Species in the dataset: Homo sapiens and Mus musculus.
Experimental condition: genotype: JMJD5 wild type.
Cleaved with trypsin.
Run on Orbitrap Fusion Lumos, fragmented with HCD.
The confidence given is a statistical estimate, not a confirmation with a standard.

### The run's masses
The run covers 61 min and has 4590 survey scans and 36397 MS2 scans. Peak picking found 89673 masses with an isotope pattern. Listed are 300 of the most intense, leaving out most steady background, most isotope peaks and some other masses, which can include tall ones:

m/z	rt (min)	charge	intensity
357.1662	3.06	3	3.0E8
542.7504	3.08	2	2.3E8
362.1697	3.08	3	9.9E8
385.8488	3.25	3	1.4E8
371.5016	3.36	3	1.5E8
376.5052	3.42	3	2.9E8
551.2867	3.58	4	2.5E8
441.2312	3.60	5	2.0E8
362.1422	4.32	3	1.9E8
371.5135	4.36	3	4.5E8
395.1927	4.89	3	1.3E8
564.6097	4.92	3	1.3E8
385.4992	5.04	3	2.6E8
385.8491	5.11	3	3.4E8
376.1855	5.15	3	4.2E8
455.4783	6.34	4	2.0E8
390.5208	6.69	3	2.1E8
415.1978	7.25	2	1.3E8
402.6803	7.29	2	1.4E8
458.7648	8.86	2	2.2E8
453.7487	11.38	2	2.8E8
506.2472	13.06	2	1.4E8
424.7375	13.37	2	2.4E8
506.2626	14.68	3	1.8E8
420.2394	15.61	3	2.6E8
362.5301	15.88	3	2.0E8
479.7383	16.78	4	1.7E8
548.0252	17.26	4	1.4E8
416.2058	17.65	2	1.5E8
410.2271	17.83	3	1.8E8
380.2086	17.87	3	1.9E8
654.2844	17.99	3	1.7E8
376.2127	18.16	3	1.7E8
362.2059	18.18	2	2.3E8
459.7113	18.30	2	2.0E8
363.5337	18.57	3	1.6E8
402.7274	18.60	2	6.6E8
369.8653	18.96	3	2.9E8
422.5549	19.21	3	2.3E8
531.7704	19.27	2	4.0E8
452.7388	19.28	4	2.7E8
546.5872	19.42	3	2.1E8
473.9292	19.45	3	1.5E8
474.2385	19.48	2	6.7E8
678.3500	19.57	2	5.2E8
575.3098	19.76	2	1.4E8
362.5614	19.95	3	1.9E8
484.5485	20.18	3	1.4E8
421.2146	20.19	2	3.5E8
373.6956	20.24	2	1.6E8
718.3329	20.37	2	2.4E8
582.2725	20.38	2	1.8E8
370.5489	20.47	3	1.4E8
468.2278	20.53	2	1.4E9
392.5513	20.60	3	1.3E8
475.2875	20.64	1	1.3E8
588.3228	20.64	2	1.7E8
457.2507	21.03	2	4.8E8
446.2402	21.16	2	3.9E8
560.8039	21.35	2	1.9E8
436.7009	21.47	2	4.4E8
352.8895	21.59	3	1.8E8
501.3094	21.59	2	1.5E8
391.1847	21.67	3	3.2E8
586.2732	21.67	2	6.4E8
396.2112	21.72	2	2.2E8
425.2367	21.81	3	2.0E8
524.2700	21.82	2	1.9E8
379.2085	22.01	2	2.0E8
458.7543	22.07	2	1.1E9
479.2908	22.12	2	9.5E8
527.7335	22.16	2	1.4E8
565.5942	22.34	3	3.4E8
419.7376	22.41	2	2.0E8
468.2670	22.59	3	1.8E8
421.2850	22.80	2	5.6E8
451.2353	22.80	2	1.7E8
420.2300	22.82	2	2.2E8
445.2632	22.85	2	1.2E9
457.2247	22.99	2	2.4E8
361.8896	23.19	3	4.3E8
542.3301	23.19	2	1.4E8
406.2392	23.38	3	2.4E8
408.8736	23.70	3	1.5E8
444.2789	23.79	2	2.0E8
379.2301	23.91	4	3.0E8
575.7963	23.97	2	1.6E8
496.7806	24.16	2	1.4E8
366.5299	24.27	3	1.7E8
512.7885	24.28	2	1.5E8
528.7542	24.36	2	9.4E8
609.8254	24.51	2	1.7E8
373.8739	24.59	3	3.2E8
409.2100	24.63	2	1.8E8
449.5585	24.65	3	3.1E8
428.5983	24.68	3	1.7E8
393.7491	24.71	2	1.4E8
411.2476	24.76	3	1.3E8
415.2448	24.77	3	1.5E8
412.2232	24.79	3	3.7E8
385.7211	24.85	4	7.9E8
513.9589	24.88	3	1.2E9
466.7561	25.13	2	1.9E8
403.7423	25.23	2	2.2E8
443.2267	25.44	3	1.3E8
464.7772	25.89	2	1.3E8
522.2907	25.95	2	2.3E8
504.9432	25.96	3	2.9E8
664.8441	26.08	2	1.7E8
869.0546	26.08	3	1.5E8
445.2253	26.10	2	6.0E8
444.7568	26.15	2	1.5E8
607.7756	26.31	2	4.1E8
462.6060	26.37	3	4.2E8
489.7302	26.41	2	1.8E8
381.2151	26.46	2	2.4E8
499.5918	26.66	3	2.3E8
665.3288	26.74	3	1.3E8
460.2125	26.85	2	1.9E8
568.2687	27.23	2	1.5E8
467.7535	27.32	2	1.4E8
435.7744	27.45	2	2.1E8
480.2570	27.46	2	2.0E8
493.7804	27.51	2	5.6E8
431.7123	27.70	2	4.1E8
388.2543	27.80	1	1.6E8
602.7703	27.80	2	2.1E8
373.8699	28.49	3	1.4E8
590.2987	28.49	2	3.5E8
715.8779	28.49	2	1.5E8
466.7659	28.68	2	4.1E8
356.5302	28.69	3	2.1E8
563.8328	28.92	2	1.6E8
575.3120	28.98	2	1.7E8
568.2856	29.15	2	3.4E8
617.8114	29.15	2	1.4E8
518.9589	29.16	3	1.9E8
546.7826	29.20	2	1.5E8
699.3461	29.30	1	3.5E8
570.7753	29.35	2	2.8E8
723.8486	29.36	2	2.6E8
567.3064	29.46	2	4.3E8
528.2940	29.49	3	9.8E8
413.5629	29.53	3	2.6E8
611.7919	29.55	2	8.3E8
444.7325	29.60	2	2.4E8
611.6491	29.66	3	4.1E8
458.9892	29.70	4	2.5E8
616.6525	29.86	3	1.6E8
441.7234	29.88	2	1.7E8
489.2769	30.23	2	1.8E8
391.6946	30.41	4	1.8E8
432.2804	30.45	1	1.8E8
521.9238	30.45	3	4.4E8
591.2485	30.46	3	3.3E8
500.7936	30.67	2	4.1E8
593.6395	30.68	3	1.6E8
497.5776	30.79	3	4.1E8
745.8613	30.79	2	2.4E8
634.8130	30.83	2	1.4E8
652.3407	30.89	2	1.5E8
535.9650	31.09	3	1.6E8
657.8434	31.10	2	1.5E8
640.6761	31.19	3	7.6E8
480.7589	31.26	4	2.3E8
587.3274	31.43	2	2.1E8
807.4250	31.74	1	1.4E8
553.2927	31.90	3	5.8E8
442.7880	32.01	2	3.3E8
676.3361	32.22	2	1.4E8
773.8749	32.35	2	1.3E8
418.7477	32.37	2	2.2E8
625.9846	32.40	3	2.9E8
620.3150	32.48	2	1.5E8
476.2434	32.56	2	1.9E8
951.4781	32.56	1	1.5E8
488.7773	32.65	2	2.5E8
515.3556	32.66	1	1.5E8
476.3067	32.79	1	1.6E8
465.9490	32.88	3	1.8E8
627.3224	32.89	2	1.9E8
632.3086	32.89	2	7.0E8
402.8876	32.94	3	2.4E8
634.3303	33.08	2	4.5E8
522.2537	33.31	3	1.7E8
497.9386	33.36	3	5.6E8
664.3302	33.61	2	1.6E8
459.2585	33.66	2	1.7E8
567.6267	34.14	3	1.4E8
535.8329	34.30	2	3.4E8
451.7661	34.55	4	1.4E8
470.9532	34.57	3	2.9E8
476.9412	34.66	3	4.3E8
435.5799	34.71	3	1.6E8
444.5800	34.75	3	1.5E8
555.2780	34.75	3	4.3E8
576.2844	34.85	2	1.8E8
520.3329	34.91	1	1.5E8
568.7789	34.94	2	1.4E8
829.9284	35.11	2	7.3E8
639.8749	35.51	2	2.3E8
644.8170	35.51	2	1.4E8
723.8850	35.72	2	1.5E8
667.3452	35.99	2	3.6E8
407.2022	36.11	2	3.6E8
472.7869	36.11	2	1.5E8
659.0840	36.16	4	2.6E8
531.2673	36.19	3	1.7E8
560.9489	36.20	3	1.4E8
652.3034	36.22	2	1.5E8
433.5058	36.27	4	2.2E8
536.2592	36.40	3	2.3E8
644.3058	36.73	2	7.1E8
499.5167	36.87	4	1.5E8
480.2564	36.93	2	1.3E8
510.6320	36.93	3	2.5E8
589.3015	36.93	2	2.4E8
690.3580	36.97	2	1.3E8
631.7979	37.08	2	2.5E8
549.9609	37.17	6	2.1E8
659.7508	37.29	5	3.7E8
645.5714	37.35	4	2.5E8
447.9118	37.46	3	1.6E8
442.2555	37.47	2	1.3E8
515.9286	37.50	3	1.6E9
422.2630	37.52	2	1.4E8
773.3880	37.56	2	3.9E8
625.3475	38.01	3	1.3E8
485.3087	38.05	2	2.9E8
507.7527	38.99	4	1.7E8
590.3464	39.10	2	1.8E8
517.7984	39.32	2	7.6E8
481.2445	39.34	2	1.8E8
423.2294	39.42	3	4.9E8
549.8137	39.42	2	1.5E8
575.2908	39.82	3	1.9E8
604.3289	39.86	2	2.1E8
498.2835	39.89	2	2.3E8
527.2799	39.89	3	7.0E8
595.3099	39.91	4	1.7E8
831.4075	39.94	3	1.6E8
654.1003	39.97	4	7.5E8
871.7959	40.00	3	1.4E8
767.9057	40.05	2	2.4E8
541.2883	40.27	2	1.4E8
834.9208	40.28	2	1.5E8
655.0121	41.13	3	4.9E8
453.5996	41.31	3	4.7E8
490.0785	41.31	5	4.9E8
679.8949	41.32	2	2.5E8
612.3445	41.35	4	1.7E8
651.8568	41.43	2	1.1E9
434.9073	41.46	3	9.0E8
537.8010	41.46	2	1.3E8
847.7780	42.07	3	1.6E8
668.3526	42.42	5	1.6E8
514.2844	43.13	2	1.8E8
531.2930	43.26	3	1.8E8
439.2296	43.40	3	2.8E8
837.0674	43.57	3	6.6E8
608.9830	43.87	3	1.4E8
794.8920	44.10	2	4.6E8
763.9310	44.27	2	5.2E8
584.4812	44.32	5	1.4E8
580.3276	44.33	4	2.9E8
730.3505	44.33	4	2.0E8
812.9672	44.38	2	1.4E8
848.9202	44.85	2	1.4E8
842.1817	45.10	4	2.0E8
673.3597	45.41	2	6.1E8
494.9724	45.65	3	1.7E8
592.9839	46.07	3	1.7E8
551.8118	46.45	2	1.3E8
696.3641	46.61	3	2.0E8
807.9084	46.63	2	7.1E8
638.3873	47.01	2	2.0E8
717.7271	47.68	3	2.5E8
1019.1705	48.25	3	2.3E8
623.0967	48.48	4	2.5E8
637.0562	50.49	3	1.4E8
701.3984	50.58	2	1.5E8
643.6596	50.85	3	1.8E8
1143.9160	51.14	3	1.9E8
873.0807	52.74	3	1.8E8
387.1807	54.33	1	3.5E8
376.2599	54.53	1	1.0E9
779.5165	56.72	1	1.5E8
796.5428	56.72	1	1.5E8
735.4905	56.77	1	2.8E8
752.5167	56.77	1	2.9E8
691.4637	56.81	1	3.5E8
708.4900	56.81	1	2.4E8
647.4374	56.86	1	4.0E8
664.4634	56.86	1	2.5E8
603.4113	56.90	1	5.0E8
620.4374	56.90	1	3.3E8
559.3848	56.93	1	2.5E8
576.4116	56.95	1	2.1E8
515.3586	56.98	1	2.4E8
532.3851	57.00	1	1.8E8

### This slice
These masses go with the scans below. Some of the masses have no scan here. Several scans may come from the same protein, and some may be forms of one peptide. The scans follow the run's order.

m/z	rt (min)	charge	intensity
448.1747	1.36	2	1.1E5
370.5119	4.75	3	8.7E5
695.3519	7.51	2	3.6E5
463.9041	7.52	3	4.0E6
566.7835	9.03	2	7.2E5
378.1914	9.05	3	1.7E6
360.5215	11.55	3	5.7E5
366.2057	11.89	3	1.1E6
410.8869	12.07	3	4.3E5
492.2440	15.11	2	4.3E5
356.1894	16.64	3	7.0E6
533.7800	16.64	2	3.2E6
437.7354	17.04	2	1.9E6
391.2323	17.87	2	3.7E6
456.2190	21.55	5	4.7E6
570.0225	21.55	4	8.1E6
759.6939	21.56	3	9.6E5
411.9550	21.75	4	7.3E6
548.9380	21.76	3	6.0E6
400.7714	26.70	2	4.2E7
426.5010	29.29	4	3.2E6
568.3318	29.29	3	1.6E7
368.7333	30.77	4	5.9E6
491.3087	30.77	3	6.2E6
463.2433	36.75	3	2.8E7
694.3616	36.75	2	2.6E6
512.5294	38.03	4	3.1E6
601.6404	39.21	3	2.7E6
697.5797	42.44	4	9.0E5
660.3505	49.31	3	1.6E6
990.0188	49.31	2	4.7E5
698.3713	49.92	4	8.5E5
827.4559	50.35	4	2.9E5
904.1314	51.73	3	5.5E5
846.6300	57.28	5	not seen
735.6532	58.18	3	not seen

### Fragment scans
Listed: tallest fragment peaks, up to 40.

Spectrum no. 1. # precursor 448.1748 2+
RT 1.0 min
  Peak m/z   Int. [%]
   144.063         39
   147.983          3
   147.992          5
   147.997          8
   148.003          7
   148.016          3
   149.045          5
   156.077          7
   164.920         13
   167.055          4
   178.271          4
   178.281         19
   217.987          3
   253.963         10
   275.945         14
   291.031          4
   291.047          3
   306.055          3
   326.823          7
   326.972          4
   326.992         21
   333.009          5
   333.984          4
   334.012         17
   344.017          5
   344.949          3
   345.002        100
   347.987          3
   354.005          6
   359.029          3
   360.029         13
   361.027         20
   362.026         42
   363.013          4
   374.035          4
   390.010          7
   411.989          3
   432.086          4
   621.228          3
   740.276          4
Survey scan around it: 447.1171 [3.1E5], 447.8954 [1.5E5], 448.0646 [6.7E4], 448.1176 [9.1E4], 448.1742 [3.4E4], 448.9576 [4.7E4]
Fragment ions: no ion series assigned
Plausible peptides: no peptide assigned

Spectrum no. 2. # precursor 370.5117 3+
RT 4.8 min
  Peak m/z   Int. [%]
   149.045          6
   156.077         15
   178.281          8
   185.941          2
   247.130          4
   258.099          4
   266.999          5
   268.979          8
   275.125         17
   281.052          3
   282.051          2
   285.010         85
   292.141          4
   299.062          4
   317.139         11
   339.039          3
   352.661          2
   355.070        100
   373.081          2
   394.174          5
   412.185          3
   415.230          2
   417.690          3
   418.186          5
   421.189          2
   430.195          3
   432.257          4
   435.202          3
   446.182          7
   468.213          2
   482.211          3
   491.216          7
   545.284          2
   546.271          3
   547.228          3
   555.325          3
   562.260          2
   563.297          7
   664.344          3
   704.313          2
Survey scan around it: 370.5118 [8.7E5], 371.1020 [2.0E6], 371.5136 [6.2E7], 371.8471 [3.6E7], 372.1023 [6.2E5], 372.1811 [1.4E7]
Fragment ions: 432.257 y3 +REK, 563.297 y4 +M, 664.344 y5 +T, 317.139 b2 +RC[+57.0215], 446.182 b3 +E, 547.228 b4 +T, 417.690 b6^2+ +MR, 482.211 b7^2+ +E, 415.230 y3-NH3, 545.284 y4-H2O, 546.271 y4-NH3, 468.213 y7-H2O^2+, 418.186 a3
Plausible peptides: {"RC[+57.0215]ETMREK": "99%"}
Protein: Zinc finger CCCH domain-containing protein 11A (ZC3H11A, O75152)

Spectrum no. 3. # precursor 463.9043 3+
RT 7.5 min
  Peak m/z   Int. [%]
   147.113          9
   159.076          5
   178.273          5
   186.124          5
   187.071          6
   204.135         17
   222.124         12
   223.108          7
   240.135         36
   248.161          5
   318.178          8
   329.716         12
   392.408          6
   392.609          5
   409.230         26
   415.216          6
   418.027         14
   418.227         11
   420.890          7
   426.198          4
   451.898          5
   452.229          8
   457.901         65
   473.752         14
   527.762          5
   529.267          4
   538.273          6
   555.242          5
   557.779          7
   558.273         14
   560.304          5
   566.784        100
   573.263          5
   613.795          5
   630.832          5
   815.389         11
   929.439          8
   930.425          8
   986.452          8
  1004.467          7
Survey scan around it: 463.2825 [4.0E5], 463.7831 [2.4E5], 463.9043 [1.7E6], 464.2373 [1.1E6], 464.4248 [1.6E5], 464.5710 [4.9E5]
Fragment ions: 147.113 y1 +K, 204.135 y2 +G, 318.178 y3 +N, 560.304 y5 +IE, 409.230 y7^2+ +TR, 473.752 y8^2+ +E, 538.273 y9^2+ +E, 566.784 y10^2+ +G, 630.832 y11^2+ +K, 420.890 y11^3+, 186.124 y2-H2O, 529.267 y9-H2O^2+, 557.779 y10-H2O^2+, 558.273 y10-NH3^2+, 240.135 b2-H2O, 426.198 b4-H2O, 555.242 b5-H2O, 527.762 b9-H2O^2+, 457.901 precursor-H2O^3+, 159.076 int(GE-CO), 187.071 int(GE)
Plausible peptides: {"EKGEETRIENGK": "99%"}
Protein: Zinc finger and SCAN domain-containing protein 26 (ZSCAN26, Q16670)

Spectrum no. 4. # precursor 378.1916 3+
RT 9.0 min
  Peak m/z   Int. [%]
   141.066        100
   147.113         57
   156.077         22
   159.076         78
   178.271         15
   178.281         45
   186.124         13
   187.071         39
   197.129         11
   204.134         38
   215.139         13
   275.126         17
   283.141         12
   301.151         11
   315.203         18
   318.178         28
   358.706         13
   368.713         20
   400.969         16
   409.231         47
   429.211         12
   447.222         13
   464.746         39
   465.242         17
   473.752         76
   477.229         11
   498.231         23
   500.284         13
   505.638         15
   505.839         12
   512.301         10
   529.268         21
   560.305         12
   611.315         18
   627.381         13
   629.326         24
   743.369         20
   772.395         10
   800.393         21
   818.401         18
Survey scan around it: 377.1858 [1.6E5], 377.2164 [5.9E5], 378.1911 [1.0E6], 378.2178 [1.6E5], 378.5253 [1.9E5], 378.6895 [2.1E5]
Against scan 3, this peptide measures about 257.14 Da lighter. Shared peaks include scan 3's y1, y2, y3, y5, y7^2+ and y8^2+.
Fragment ions: 147.113 y1 +K, 204.134 y2 +G, 318.178 y3 +N, 447.222 y4 +E, 560.305 y5 +I, 358.706 y6^2+ +R, 409.231 y7^2+ +T, 473.752 y8^2+ +E, 187.071 b2 +GE, 186.124 y2-H2O, 301.151 y3-NH3, 429.211 y4-H2O, 464.746 y8-H2O^2+, 465.242 y8-NH3^2+, 529.268 y9-H2O^2+, 159.076 a2, 500.284 int(ETRI)
Plausible peptides: {"GEETRIENGK": "99%"}
Protein: Zinc finger and SCAN domain-containing protein 26 (ZSCAN26, Q16670)

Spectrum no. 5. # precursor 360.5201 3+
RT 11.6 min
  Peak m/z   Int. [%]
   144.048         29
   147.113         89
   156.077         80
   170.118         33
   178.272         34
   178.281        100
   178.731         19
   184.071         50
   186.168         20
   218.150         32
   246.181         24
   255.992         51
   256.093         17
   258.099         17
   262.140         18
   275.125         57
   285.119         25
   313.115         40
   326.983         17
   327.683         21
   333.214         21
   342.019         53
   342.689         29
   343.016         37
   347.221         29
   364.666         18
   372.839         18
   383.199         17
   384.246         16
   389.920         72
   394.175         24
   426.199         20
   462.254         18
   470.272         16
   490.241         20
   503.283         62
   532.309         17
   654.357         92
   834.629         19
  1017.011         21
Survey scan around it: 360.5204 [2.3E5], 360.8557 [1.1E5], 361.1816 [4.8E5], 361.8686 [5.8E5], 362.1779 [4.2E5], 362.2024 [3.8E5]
Fragment ions: no ion series assigned
Plausible peptides: no confident match

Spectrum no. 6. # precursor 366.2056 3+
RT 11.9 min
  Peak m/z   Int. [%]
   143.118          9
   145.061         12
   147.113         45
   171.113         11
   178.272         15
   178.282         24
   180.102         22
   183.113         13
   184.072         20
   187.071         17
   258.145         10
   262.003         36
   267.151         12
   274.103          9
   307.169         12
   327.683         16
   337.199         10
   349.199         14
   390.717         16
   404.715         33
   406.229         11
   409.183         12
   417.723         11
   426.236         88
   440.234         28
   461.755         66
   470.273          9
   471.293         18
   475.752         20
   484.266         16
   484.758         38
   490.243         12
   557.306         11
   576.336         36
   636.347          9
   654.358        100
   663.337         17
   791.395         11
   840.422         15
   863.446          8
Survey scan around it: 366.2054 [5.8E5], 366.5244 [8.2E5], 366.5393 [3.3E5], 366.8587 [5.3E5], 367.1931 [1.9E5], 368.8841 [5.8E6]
Fragment ions: 147.113 y1 +K, 267.151 b4^2+, 404.715 b6^2+ +FQ, 440.234 b7^2+ +A, 475.752 b8^2+ +A, 258.145 b4-H2O^2+, 663.337 b5-NH3, 791.395 b6-NH3, 349.199 a3
Plausible peptides: {"RYGRFQAAK": "99%"}
Protein: Divergent protein kinase domain 2A (DIPK2A, Q8NDZ4)
Likely interfering peptide: LGSGEPSHSVK [z=3] - 171.113 b2, 470.273 y4, 557.306 y5, 654.358 y6, 840.422 y8

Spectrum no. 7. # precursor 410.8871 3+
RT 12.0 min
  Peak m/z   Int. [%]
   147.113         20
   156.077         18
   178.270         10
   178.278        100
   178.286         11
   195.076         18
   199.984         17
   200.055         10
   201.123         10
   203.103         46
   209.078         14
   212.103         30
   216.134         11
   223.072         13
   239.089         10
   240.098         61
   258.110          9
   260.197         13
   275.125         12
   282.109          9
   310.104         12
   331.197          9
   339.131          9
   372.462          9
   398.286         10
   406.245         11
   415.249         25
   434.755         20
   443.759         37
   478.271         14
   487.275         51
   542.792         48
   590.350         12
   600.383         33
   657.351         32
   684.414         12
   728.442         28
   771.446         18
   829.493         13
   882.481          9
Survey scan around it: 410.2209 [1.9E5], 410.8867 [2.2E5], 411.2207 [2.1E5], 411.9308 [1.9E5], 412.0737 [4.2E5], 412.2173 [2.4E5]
Fragment ions: 203.103 y2 +PS, 331.197 y3 +K, 600.383 y5 +IR, 728.442 y6 +Q, 829.493 y7 +T, 415.249 y7^2+, 443.759 y8^2+ +G, 487.275 y9^2+ +S, 258.110 b2 +EQ, 406.245 y7-H2O^2+, 434.755 y8-H2O^2+, 478.271 y9-H2O^2+, 542.792 y10-NH3^2+, 240.098 b2-H2O, 398.286 int(IRK)
Plausible peptides: {"EQSGTQIRKPS": "99%"}
Protein: Nuclease EXOG, mitochondrial (EXOG, Q9Y2C4)

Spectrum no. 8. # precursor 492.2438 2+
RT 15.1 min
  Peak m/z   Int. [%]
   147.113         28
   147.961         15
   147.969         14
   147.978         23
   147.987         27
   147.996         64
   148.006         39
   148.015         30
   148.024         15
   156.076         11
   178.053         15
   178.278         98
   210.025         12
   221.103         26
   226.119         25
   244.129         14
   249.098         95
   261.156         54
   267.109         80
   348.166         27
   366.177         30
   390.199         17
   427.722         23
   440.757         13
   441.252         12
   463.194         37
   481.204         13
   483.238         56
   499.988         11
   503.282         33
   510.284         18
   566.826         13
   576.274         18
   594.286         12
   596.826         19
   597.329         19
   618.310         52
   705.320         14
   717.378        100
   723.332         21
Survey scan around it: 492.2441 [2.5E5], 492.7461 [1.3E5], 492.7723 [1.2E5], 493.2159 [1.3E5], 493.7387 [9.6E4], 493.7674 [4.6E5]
Fragment ions: 147.113 y1 +K, 261.156 y2 +N, 390.199 y3 +E, 503.282 y4 +L, 618.310 y5 +D, 717.378 y6 +V, 427.722 y7^2+ +H, 267.109 b2 +EH, 366.177 b3 +V, 481.204 b4 +D, 594.286 b5 +L, 723.332 b6 +E, 244.129 y2-NH3, 249.098 b2-H2O, 348.166 b3-H2O, 463.194 b4-H2O, 576.274 b5-H2O, 705.320 b6-H2O, 483.238 precursor-H2O^2+
Plausible peptides: {"EHVDLENK": "99%"}
Protein: DBF4-type zinc finger-containing protein 2 (ZDBF2, Q9HCK1)

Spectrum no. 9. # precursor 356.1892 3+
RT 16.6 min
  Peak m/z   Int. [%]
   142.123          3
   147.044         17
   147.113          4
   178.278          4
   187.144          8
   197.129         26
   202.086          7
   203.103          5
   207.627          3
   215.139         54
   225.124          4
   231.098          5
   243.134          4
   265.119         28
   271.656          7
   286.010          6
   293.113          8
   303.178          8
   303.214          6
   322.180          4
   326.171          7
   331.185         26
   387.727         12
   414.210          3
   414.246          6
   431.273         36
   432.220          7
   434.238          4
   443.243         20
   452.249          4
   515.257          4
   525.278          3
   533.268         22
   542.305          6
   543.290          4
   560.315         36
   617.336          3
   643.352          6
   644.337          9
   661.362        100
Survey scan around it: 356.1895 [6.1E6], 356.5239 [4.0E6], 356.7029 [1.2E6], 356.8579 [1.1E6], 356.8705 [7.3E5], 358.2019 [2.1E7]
Fragment ions: 147.113 y1 +K, 303.214 y2 +R, 431.273 y3 +Q, 560.315 y4 +E, 661.362 y5 +T, 331.185 y5^2+, 387.727 y6^2+ +I, 452.249 y7^2+ +E, 293.113 b2 +YE, 414.246 y3-NH3, 207.627 y3-NH3^2+, 542.305 y4-H2O, 543.290 y4-NH3, 271.656 y4-H2O^2+, 643.352 y5-H2O, 644.337 y5-NH3, 322.180 y5-H2O^2+, 443.243 y7-H2O^2+, 265.119 a2, 187.144 int(IT-CO), 197.129 int(IT-H2O), 203.103 int(TE-CO), 215.139 int(IT), 225.124 int(EI-H2O), 231.098 int(TE), 243.134 int(EI), 414.210 int(EQR), 515.257 int(TEQR)
Plausible peptides: {"YEITEQRK": "99%"}
Protein: Large ribosomal subunit protein eL6 (RPL6, Q02878)

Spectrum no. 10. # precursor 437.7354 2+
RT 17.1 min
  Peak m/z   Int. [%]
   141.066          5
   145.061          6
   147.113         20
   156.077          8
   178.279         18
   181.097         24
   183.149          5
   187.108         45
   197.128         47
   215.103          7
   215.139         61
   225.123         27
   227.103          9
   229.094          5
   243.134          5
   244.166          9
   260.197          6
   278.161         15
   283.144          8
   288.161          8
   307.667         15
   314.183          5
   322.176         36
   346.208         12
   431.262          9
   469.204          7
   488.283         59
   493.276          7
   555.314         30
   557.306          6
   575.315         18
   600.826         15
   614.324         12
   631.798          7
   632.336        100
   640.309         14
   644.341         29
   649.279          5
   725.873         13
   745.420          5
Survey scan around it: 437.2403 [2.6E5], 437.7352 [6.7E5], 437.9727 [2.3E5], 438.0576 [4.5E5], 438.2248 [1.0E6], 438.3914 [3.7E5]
Fragment ions: 147.113 y1 +K, 260.197 y2 +I, 431.262 y4 +GN, 488.283 y5 +G, 575.315 y6 +S, 288.161 y6^2+, 632.336 y7 +G, 745.420 y8 +L, 243.134 b2 +EL, 557.306 y6-H2O, 614.324 y7-H2O, 307.667 y7-H2O^2+, 225.123 b2-H2O, 215.139 a2, 145.061 int(GS), 229.094 int(GGN)
Plausible peptides: {"ELGSGGNIK": "50%", "ELGSGGNLK": "50%"}
The sequence fits with Ile and with Leu.
Protein: Protein TANC2 (TANC2, Q9HCD6)

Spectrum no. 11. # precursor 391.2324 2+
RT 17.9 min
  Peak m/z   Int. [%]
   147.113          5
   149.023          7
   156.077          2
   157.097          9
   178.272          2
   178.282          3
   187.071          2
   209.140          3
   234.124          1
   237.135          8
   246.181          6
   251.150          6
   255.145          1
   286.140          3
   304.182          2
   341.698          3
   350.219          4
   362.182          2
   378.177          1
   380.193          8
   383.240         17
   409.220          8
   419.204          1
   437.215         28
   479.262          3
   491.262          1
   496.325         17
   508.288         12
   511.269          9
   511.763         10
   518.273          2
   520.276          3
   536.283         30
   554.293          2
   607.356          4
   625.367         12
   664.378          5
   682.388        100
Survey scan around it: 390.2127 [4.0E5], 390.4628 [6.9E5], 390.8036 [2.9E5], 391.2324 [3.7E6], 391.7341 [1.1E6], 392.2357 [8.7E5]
Fragment ions: 147.113 y1 +K, 246.181 y2 +V, 383.240 y3 +H, 496.325 y4 +I, 625.367 y5 +E, 682.388 y6 +G, 341.698 y6^2+, 157.097 b2 +VG, 286.140 b3 +E, 536.283 b5 +IH, 607.356 y5-H2O, 304.182 y5-H2O^2+, 664.378 y6-H2O, 518.273 b5-H2O, 508.288 a5, 187.071 int(GE), 209.140 int(HV-CO), 237.135 int(HV), 251.150 int(IH), 350.219 int(IHV), 362.182 int(EIH-H2O), 380.193 int(EIH), 437.215 int(GEIH), 479.262 int(EIHV)
Plausible peptides: {"VGEIHVK": "99%"}
Protein: Zinc finger CCCH domain-containing protein 11A (ZC3H11A, O75152) (or a close relative)

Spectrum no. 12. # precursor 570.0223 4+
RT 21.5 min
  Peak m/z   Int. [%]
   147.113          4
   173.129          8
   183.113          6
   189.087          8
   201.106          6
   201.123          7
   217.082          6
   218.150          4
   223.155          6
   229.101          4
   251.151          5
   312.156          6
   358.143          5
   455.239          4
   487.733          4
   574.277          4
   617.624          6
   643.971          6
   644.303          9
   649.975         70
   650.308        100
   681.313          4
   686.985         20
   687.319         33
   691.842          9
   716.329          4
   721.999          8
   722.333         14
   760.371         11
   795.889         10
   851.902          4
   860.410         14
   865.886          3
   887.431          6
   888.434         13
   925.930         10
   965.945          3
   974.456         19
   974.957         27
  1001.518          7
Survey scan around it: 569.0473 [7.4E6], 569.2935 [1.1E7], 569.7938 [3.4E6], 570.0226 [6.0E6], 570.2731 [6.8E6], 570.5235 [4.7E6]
Fragment ions: 147.113 y1 +K, 218.150 y2 +A, 691.842 y12^2+, 760.371 y13^2+ +H, 795.889 y14^2+ +A, 860.410 y15^2+ +E, 925.930 y16^2+ +M, 617.624 y16^3+, 974.456 y17^2+ +P, 649.975 y17^3+, 487.733 y17^4+, 721.999 y19^3+ +SE, 201.123 b2 +IS, 687.319 b18^3+, 851.902 y15-NH3^2+, 965.945 y17-NH3^2+, 183.113 b2-H2O, 312.156 b3-H2O, 173.129 a2, 189.087 int(SE-CO), 201.106 int(PM-CO), 217.082 int(SE), 229.101 int(PM), 358.143 int(EPM), 650.308 y17^3+ isotope, 722.333 y19^3+ isotope, 974.957 y17^2+ isotope
Plausible peptides: {"ISEPMEAHNEGSNLERHQAK": "99%"}
Protein: Zinc finger and SCAN domain-containing protein 26 (ZSCAN26, Q16670)

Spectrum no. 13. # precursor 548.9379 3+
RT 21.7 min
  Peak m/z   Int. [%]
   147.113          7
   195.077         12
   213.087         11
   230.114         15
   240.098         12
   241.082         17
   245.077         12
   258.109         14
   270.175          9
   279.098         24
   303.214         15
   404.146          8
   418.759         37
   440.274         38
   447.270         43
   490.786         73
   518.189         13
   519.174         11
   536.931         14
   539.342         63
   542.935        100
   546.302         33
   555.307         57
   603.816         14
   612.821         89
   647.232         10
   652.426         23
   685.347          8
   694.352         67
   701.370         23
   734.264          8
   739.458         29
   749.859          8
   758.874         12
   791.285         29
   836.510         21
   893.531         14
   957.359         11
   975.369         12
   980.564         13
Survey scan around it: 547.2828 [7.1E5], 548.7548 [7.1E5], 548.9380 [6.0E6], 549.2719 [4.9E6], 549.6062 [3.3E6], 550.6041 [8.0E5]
Fragment ions: 147.113 y1 +K, 303.214 y2 +R, 440.274 y3 +H, 539.342 y4 +V, 270.175 y4^2+, 652.426 y5 +I, 739.458 y6 +S, 836.510 y7 +P, 418.759 y7^2+, 893.531 y8 +G, 447.270 y8^2+, 980.564 y9 +S, 490.786 y9^2+, 555.307 y10^2+ +E, 612.821 y11^2+ +D, 694.352 y12^2+ +Y, 758.874 y13^2+ +E, 258.109 b2 +QE, 546.302 y10-H2O^2+, 603.816 y11-H2O^2+, 685.347 y12-H2O^2+, 240.098 b2-H2O, 241.082 b2-NH3, 404.146 b3-NH3, 518.189 b4-H2O, 519.174 b4-NH3, 647.232 b5-H2O, 734.264 b6-H2O, 791.285 b7-H2O, 975.369 b9-H2O, 230.114 a2, 542.935 precursor-H2O^3+, 245.077 int(DE), 279.098 int(YD)
Plausible peptides: {"QEYDESGPSIVHRK": "99%"}
Protein: Actin, cytoplasmic 1 (ACTB, P60709) (or a close relative)

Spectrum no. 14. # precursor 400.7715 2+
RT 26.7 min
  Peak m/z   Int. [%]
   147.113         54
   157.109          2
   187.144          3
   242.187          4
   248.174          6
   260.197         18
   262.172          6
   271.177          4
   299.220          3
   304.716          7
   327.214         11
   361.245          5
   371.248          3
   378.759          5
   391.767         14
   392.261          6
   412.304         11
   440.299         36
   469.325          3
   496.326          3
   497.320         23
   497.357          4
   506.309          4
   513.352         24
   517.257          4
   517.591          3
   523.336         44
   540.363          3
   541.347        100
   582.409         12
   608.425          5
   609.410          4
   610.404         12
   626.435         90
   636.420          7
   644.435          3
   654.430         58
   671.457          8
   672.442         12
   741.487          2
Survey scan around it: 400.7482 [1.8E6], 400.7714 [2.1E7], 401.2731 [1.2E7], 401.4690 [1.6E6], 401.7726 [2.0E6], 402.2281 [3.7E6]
Fragment ions: 147.113 y1 +K, 260.197 y2 +L, 361.245 y3 +T, 644.435 y6 +GIL, 327.214 b3 +RGI, 440.299 b4 +L, 541.347 b5 +T, 271.177 b5^2+, 654.430 b6 +L, 242.187 y2-H2O, 523.336 b5-H2O, 262.172 b5-H2O^2+, 636.420 b6-H2O, 299.220 a3, 412.304 a4, 513.352 a5, 626.435 a6, 391.767 precursor-H2O^2+, 392.261 precursor-NH3^2+
Plausible peptides: {"RGILTLK": "99%"}
Protein: Actin, cytoplasmic 1 (ACTB, P60709) (or a close relative)

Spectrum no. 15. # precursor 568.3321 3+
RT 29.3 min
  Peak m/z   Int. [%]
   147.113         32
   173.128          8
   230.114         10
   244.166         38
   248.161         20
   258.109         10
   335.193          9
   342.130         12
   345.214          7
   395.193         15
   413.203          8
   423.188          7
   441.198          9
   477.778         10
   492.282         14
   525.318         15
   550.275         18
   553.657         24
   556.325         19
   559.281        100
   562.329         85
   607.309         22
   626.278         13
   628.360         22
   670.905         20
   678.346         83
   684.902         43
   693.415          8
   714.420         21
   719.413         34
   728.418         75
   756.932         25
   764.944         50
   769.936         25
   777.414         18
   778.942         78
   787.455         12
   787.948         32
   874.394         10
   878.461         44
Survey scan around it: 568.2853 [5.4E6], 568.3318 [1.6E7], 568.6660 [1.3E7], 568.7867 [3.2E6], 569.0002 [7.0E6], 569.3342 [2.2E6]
Fragment ions: 147.113 y1 +K, 248.161 y2 +T, 335.193 y3 +S, 525.318 y14^3+, 477.778 b8^2+, 628.360 b11^2+ +TVT, 684.902 b12^2+ +L, 728.418 b13^2+ +S, 778.942 b14^2+ +T, 719.413 b13-H2O^2+, 769.936 b14-H2O^2+, 562.329 precursor-H2O^3+
Plausible peptides: {"ENVRTVVRTVTLSTK": "90%"}
Protein: Zinc finger CCCH domain-containing protein 11A (ZC3H11A, O75152) (or a close relative)
Likely interfering peptide: QETVADFTPK [z=2] - 244.166 y2, 258.109 b2, 345.214 y3, 492.282 y4, 607.309 y5, 678.346 y6, 777.414 y7, 878.461 y8

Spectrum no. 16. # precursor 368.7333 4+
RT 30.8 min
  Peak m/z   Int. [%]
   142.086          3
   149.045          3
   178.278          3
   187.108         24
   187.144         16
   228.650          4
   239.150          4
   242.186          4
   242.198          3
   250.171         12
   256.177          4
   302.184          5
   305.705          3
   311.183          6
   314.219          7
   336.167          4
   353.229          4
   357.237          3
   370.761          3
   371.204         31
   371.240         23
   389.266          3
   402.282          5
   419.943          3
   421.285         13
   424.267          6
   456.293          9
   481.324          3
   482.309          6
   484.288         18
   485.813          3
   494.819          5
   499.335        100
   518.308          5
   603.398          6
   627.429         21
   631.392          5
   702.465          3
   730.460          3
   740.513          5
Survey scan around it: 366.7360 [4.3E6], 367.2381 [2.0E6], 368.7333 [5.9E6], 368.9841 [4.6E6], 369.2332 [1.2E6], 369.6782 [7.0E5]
Fragment ions: 402.282 y3 +VRK, 499.335 y4 +P, 250.171 y4^2+, 627.429 y5 +K, 314.219 y5^2+, 740.513 y6 +L, 370.761 y6^2+, 421.285 y7^2+ +T, 494.819 y8^2+ +F, 419.943 y10^3+ +RI, 371.204 b3 +DVR, 484.288 b4 +I, 481.324 y4-H2O, 482.309 y4-NH3, 305.705 y5-NH3^2+, 485.813 y8-H2O^2+, 187.108 a2, 456.293 a4, 242.186 int(LK), 256.177 int(VR), 353.229 int(PVR), 518.308 int(RIFT)
Plausible peptides: {"DVRIFTLKPVRK": "99%"}
Protein: Nucleoporin SEH1 (SEH1L, Q96EE3)

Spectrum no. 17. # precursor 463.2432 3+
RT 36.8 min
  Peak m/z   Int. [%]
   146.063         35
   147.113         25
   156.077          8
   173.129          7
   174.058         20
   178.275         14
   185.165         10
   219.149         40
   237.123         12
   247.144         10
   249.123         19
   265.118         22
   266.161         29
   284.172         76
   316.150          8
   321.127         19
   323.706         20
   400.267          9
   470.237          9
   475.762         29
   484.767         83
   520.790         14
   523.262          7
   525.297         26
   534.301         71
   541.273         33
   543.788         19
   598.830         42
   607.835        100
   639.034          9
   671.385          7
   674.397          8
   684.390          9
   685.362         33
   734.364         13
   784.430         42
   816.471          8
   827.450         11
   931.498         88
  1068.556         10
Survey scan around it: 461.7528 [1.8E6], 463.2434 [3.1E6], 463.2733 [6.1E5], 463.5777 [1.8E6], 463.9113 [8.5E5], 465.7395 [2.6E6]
Fragment ions: 147.113 y1 +K, 284.172 y2 +H, 470.237 y4 +AD, 541.273 y5 +A, 484.767 y9^2+, 534.301 y10^2+ +V, 607.835 y11^2+ +F, 174.058 b1 +[+42.0106]-M, 321.127 b2 +F, 734.364 b6, 266.161 y2-H2O, 523.262 y5-H2O, 475.762 y9-H2O^2+, 525.297 y10-H2O^2+, 598.830 y11-H2O^2+, 146.063 a1, 219.149 int(FV-CO), 247.144 int(FV)
Plausible peptides: {"[+42.0106]-MFVARSIAADHK": "99%"}
Protein: Nucleoporin SEH1 (SEH1L, Q96EE3)

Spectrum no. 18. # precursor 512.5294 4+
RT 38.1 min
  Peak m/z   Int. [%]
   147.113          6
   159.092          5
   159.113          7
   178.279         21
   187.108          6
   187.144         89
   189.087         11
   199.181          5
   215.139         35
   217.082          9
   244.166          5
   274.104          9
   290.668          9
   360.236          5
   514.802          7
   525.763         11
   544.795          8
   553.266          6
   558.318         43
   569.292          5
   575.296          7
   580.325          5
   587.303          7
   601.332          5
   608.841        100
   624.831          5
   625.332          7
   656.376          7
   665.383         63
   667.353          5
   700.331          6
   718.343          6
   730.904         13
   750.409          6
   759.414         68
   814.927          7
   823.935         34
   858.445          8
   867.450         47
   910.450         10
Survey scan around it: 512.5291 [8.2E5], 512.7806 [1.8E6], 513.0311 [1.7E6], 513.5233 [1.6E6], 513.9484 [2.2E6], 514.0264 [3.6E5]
Fragment ions: 147.113 y1 +K, 360.236 y3 +RG, 159.092 y4^3+ +D, 759.414 y7 +ANV, 514.802 y9^2+ +LR, 558.318 y10^2+ +S, 608.841 y11^2+ +T, 665.383 y12^2+ +L, 730.904 y13^2+ +M, 823.935 y15^2+ +EG, 867.450 y16^2+ +S, 215.139 b2 +TL, 587.303 b6, 718.343 b7 +M, 187.108 y2-NH3, 656.376 y12-H2O^2+, 750.409 y14-H2O^2+, 814.927 y15-H2O^2+, 858.445 y16-H2O^2+, 569.292 b6-H2O, 700.331 b7-H2O, 187.144 a2, 189.087 int(TS), 217.082 int(SE), 274.104 int(SEG)
Plausible peptides: {"TLVSEGMLTSLRANVDRGK": "99%"}
Protein: HMG box transcription factor BBX (BBX, Q8WY36)

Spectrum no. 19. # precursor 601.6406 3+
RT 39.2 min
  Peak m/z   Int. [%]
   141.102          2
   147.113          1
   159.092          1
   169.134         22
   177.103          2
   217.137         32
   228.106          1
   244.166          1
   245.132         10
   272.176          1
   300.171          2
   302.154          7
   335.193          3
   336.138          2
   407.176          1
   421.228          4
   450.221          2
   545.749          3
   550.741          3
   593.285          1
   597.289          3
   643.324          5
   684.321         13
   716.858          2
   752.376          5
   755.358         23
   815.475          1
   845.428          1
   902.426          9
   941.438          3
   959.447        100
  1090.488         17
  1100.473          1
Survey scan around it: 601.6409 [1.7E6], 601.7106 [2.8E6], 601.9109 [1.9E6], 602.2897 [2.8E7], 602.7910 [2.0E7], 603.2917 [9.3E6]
Fragment ions: 147.113 y1 +K, 244.166 y2 +P, 643.324 y12^2+, 716.858 y13^2+ +F, 752.376 y14^2+ +A, 300.171 b2 +LW, 272.176 a2, 159.092 imm. W
Plausible peptides: {"LWAFPSDSSRDLPSPK": "90%"}
Protein: HMG box transcription factor BBX (BBX, Q8WY36)
Likely interfering peptide: LMGFASFDSTK [z=2] - 245.132 b2, 302.154 b3, 335.193 y3, 450.221 y4, 597.289 y5, 684.321 y6, 755.358 y7, 902.426 y8, 959.447 y9, 1090.488 y10

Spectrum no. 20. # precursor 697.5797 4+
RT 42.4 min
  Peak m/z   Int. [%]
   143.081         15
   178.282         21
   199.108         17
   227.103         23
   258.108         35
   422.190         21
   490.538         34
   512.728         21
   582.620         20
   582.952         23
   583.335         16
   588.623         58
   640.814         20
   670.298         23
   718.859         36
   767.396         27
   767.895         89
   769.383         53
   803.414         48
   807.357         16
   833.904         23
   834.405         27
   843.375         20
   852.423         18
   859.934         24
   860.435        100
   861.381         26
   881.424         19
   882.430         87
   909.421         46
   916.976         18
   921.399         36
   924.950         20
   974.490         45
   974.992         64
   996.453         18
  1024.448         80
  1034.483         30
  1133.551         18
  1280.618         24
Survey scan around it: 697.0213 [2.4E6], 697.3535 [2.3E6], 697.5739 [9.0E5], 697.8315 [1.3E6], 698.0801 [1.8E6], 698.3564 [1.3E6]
Fragment ions: 670.298 y5, 807.357 y6 +H, 921.399 y7 +N, 1034.483 y8 +I, 1133.551 y9 +V, 1280.618 y10 +F, 640.814 y10^2+, 718.859 y12^2+ +GV, 769.383 y13^2+ +T, 833.904 y14^2+ +E, 882.430 y15^2+ +P, 588.623 y15^3+, 861.381 b8, 1024.448 b9 +Y, 512.728 b9^2+, 843.375 b8-H2O, 924.950 b17-H2O^2+, 996.453 a9, 199.108 int(PE-CO), 227.103 int(PE), 834.405 y14^2+ isotope
Plausible peptides: {"DPGFRNSSYPETGVFVINHFTC[+57.0215]RS": "99%"}
Protein: Isoform 2 of Cyclin-dependent kinase 17 (CDK17, Q00537-2)

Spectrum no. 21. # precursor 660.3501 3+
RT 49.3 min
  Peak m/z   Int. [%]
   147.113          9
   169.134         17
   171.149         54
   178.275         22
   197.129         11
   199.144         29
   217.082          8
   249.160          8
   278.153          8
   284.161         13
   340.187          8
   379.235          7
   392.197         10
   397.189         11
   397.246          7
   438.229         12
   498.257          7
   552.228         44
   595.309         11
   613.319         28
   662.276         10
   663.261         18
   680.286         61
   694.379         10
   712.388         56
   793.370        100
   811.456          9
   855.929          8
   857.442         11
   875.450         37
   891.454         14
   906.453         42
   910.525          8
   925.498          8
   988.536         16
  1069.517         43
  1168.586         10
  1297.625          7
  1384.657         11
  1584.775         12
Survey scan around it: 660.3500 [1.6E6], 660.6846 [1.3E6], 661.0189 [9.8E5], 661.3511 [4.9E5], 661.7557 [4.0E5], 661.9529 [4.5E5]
Fragment ions: 147.113 y1 +K, 278.153 y2 +M, 392.197 y3 +N, 552.228 y4 +C[+57.0215], 680.286 y5 +Q, 793.370 y6 +L, 397.189 y6^2+, 906.453 y7 +L, 1069.517 y8 +Y, 1168.586 y9 +V, 1297.625 y10 +E, 1384.657 y11 +S, 1584.775 y13 +SL, 199.144 b2 +VV, 811.456 b8, 910.525 b9 +V, 663.261 y5-NH3, 171.149 a2, 169.134 int(VP-CO), 197.129 int(VP), 217.082 int(SE), 284.161 int(PVS), 397.246 int(PVSL), 613.319 int(PVSLSE)
Plausible peptides: {"VVPVSLSEVYLLQC[+57.0215]NMK": "99%"}
Protein: Protein TANC2 (TANC2, Q9HCD6)

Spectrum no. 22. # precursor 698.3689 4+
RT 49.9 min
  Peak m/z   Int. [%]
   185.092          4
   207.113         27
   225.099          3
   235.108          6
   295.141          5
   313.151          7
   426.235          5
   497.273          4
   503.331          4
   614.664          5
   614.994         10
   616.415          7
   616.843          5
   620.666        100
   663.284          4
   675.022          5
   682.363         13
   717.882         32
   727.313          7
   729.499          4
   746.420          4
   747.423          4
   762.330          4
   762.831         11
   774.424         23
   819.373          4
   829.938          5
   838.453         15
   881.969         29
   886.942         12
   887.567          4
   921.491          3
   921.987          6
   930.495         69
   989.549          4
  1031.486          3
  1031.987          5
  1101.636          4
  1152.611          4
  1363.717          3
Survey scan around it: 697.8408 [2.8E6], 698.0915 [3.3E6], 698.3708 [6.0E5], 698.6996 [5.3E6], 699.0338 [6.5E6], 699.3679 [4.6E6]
Fragment ions: 503.331 y4, 616.415 y5 +I, 729.499 y6 +L, 887.567 y8 +SA, 1031.486 b18^2+, 1031.987 b18^2+ isotope
Plausible peptides: {"QAEFGRREIEIAEQDMSALISLRK": "60%", "anything else": "40%"}
Protein: S-adenosylhomocysteine hydrolase-like protein 1 (AHCYL1, O43865), if the peptide is right

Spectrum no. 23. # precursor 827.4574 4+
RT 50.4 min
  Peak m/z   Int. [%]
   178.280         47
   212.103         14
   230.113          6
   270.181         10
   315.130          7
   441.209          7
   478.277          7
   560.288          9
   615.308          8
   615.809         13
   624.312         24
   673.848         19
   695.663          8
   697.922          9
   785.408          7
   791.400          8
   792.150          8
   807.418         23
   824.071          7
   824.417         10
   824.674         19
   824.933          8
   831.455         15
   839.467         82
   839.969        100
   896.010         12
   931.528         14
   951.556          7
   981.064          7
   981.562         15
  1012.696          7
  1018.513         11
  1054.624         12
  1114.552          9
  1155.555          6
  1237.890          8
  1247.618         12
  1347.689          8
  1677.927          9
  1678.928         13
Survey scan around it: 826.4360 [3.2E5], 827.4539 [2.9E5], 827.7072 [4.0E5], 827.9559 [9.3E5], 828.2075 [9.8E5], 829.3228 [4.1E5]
Fragment ions: 1054.624 y10, 1677.927 y16, 839.467 y16^2+, 896.010 y17^2+ +I, 931.528 y18^2+ +A, 981.064 y19^2+ +V, 478.277 b4, 807.418 b7 +PTM, 1018.513 b9 +PN, 560.288 b10^2+ +T, 1247.618 b11 +Q, 624.312 b11^2+, 673.848 b12^2+ +V, 615.308 b11-H2O^2+, 212.103 int(PN), 230.113 int(TQ), 270.181 int(VVA), 441.209 int(PNTQ), 615.809 b11-H2O^2+ isotope, 839.969 y16^2+ isotope, 981.562 y19^2+ isotope, 1678.928 y16 isotope
Plausible peptides: {"IINHPTMPNTQVVAIPNNANIHSIITALTAK": "90%"}
Protein: Forkhead box protein M1 (FOXM1, Q08050)

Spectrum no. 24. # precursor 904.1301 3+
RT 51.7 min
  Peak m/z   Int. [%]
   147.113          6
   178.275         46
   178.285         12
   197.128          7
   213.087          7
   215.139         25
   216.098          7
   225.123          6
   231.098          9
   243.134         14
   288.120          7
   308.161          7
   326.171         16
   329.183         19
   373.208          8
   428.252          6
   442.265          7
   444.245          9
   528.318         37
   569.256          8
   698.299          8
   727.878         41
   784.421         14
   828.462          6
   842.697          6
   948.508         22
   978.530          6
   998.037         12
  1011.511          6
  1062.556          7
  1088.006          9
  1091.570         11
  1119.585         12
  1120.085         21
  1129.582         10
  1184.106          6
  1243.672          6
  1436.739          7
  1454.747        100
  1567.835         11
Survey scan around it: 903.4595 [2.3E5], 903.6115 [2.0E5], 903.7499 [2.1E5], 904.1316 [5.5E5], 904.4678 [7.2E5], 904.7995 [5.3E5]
Fragment ions: 147.113 y1 +K, 373.208 y3 +PE, 444.245 y4 +A, 828.462 y7 +LRD, 1129.582 y10 +ATE, 1454.747 y13 +PDI, 727.878 y13^2+, 1567.835 y14 +I, 784.421 y14^2+, 948.508 y17^2+ +TNL, 998.037 y18^2+ +V, 1062.556 y19^2+ +E, 1119.585 y21^2+ +GG, 1184.106 y22^2+ +E, 243.134 b2 +EL, 1436.739 y13-H2O, 225.123 b2-H2O, 326.171 b3-H2O, 569.256 b6-H2O, 698.299 b7-H2O, 215.139 a2, 213.087 int(PD), 216.098 int(TN), 231.098 int(TE), 288.120 int(TEG), 329.183 int(TNL), 428.252 int(VTNL), 442.265 int(TNLI), 1120.085 y21^2+ isotope
Plausible peptides: {"ELTEGGEVTNLIPDIATELRDAPEK": "99%"}
Protein: DNA helicase MCM8 (MCM8, Q9UJA3)

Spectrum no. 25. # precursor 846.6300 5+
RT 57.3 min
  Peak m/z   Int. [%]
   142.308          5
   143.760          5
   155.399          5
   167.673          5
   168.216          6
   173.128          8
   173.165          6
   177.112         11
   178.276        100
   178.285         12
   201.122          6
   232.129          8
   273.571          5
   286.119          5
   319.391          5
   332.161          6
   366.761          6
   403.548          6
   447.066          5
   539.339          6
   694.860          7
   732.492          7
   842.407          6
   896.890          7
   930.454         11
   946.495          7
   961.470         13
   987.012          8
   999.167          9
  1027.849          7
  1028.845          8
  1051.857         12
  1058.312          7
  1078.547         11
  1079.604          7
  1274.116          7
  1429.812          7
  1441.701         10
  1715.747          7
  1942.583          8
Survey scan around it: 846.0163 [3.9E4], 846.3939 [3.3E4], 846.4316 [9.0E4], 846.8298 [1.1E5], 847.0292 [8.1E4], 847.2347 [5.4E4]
Fragment ions: 539.339 y4, 930.454 y16^2+, 987.012 y17^2+ +I, 1027.849 y26^3+, 332.161 b3-H2O
Plausible peptides: {"YSVWIGGSILASLSTFQQMWISKQEYDESGPSIVHRK via the M+1 peak": "55%", "anything else": "45%"}
Protein: Actin, cytoplasmic 1 (ACTB, P60709) (or a close relative), if the peptide is right

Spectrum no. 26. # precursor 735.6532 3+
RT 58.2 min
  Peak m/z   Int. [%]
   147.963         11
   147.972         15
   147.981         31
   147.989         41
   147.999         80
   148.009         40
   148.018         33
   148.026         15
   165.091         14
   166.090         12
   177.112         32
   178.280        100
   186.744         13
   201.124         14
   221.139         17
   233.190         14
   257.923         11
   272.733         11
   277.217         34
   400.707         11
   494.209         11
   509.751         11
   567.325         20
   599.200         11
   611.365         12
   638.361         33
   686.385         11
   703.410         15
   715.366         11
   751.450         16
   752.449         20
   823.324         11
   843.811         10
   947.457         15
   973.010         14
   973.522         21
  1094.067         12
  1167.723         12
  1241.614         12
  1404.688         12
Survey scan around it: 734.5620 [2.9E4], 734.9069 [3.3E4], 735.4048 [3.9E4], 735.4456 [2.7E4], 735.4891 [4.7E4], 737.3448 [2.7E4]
Fragment ions: no ion series assigned
Plausible peptides: unknown

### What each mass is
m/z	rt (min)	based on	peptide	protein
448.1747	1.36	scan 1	unlabelled	-
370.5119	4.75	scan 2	RC[+57.0215]ETMREK	ZC3H11A
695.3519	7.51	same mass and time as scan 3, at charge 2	EKGEETRIENGK	ZSCAN26
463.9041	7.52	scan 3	EKGEETRIENGK	ZSCAN26
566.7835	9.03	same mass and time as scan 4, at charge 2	GEETRIENGK	ZSCAN26
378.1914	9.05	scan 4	GEETRIENGK	ZSCAN26
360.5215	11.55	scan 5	unlabelled	-
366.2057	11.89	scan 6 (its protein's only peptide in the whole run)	RYGRFQAAK	DIPK2A (rests on one peptide)
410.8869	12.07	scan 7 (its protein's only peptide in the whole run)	EQSGTQIRKPS	EXOG (rests on one peptide)
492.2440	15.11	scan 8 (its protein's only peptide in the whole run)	EHVDLENK	ZDBF2 (rests on one peptide)
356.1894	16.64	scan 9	YEITEQRK	RPL6
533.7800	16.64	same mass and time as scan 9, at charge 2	YEITEQRK	RPL6
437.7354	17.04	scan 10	ELGSGGNIK (I or L uncertain)	TANC2
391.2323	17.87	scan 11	VGEIHVK	ZC3H11A (or a close relative)
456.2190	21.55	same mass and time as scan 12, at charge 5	ISEPMEAHNEGSNLERHQAK	ZSCAN26
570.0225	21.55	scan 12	ISEPMEAHNEGSNLERHQAK	ZSCAN26
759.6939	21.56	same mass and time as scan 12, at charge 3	ISEPMEAHNEGSNLERHQAK	ZSCAN26
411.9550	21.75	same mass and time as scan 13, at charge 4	QEYDESGPSIVHRK	ACTB (or a close relative)
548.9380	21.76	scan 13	QEYDESGPSIVHRK	ACTB (or a close relative)
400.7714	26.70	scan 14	RGILTLK	ACTB (or a close relative)
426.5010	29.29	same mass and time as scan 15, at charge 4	ENVRTVVRTVTLSTK	ZC3H11A (or a close relative)
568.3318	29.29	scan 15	ENVRTVVRTVTLSTK	ZC3H11A (or a close relative)
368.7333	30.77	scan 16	DVRIFTLKPVRK	SEH1L
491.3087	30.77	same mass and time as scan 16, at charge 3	DVRIFTLKPVRK	SEH1L
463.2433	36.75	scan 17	[+42.0106]-MFVARSIAADHK	SEH1L
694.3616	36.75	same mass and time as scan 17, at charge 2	[+42.0106]-MFVARSIAADHK	SEH1L
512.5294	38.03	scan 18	TLVSEGMLTSLRANVDRGK	BBX
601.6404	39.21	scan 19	LWAFPSDSSRDLPSPK	BBX
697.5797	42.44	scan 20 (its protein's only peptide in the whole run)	DPGFRNSSYPETGVFVINHFTC[+57.0215]RS	CDK17 (rests on one peptide)
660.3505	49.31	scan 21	VVPVSLSEVYLLQC[+57.0215]NMK	TANC2
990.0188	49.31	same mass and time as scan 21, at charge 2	VVPVSLSEVYLLQC[+57.0215]NMK	TANC2
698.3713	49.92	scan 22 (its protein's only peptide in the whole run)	QAEFGRREIEIAEQDMSALISLRK (uncertain)	AHCYL1, if the peptide is right (rests on one peptide)
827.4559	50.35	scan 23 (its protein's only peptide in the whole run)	IINHPTMPNTQVVAIPNNANIHSIITALTAK	FOXM1 (rests on one peptide)
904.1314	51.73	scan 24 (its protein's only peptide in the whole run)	ELTEGGEVTNLIPDIATELRDAPEK	MCM8 (rests on one peptide)
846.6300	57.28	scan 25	YSVWIGGSILASLSTFQQMWISKQEYDESGPSIVHRK via the M+1 peak (uncertain)	ACTB (or a close relative), if the peptide is right
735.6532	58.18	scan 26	unlabelled	-

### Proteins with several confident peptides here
- Scans 2, 11 and 15: 3 peptides of Zinc finger CCCH domain-containing protein 11A (ZC3H11A, O75152). These scans cover residues 255-269, 353-359 and 558-565 of its 810 residues. 2 of the peptides could also come from a close relative.
- Scans 3, 4 and 12: 3 peptides of Zinc finger and SCAN domain-containing protein 26 (ZSCAN26, Q16670). These scans cover residues 177-188 and 205-224 of its 478 residues.
- Scans 10 and 21: 2 peptides of Protein TANC2 (TANC2, Q9HCD6). These scans cover residues 204-212 and 678-694 of its 1990 residues.
- Scans 13 and 14: 2 peptides of Actin, cytoplasmic 1 (ACTB, P60709). These scans cover residues 62-68 and 360-373 of its 375 residues. Each could also come from a close relative. Scan 25 may belong here too.
- Scans 16 and 17: 2 peptides of Nucleoporin SEH1 (SEH1L, Q96EE3). These scans cover residues 1-12 and 244-255 of its 360 residues.
- Scans 18 and 19: 2 peptides of HMG box transcription factor BBX (BBX, Q8WY36). These scans cover residues 170-185 and 622-640 of its 941 residues.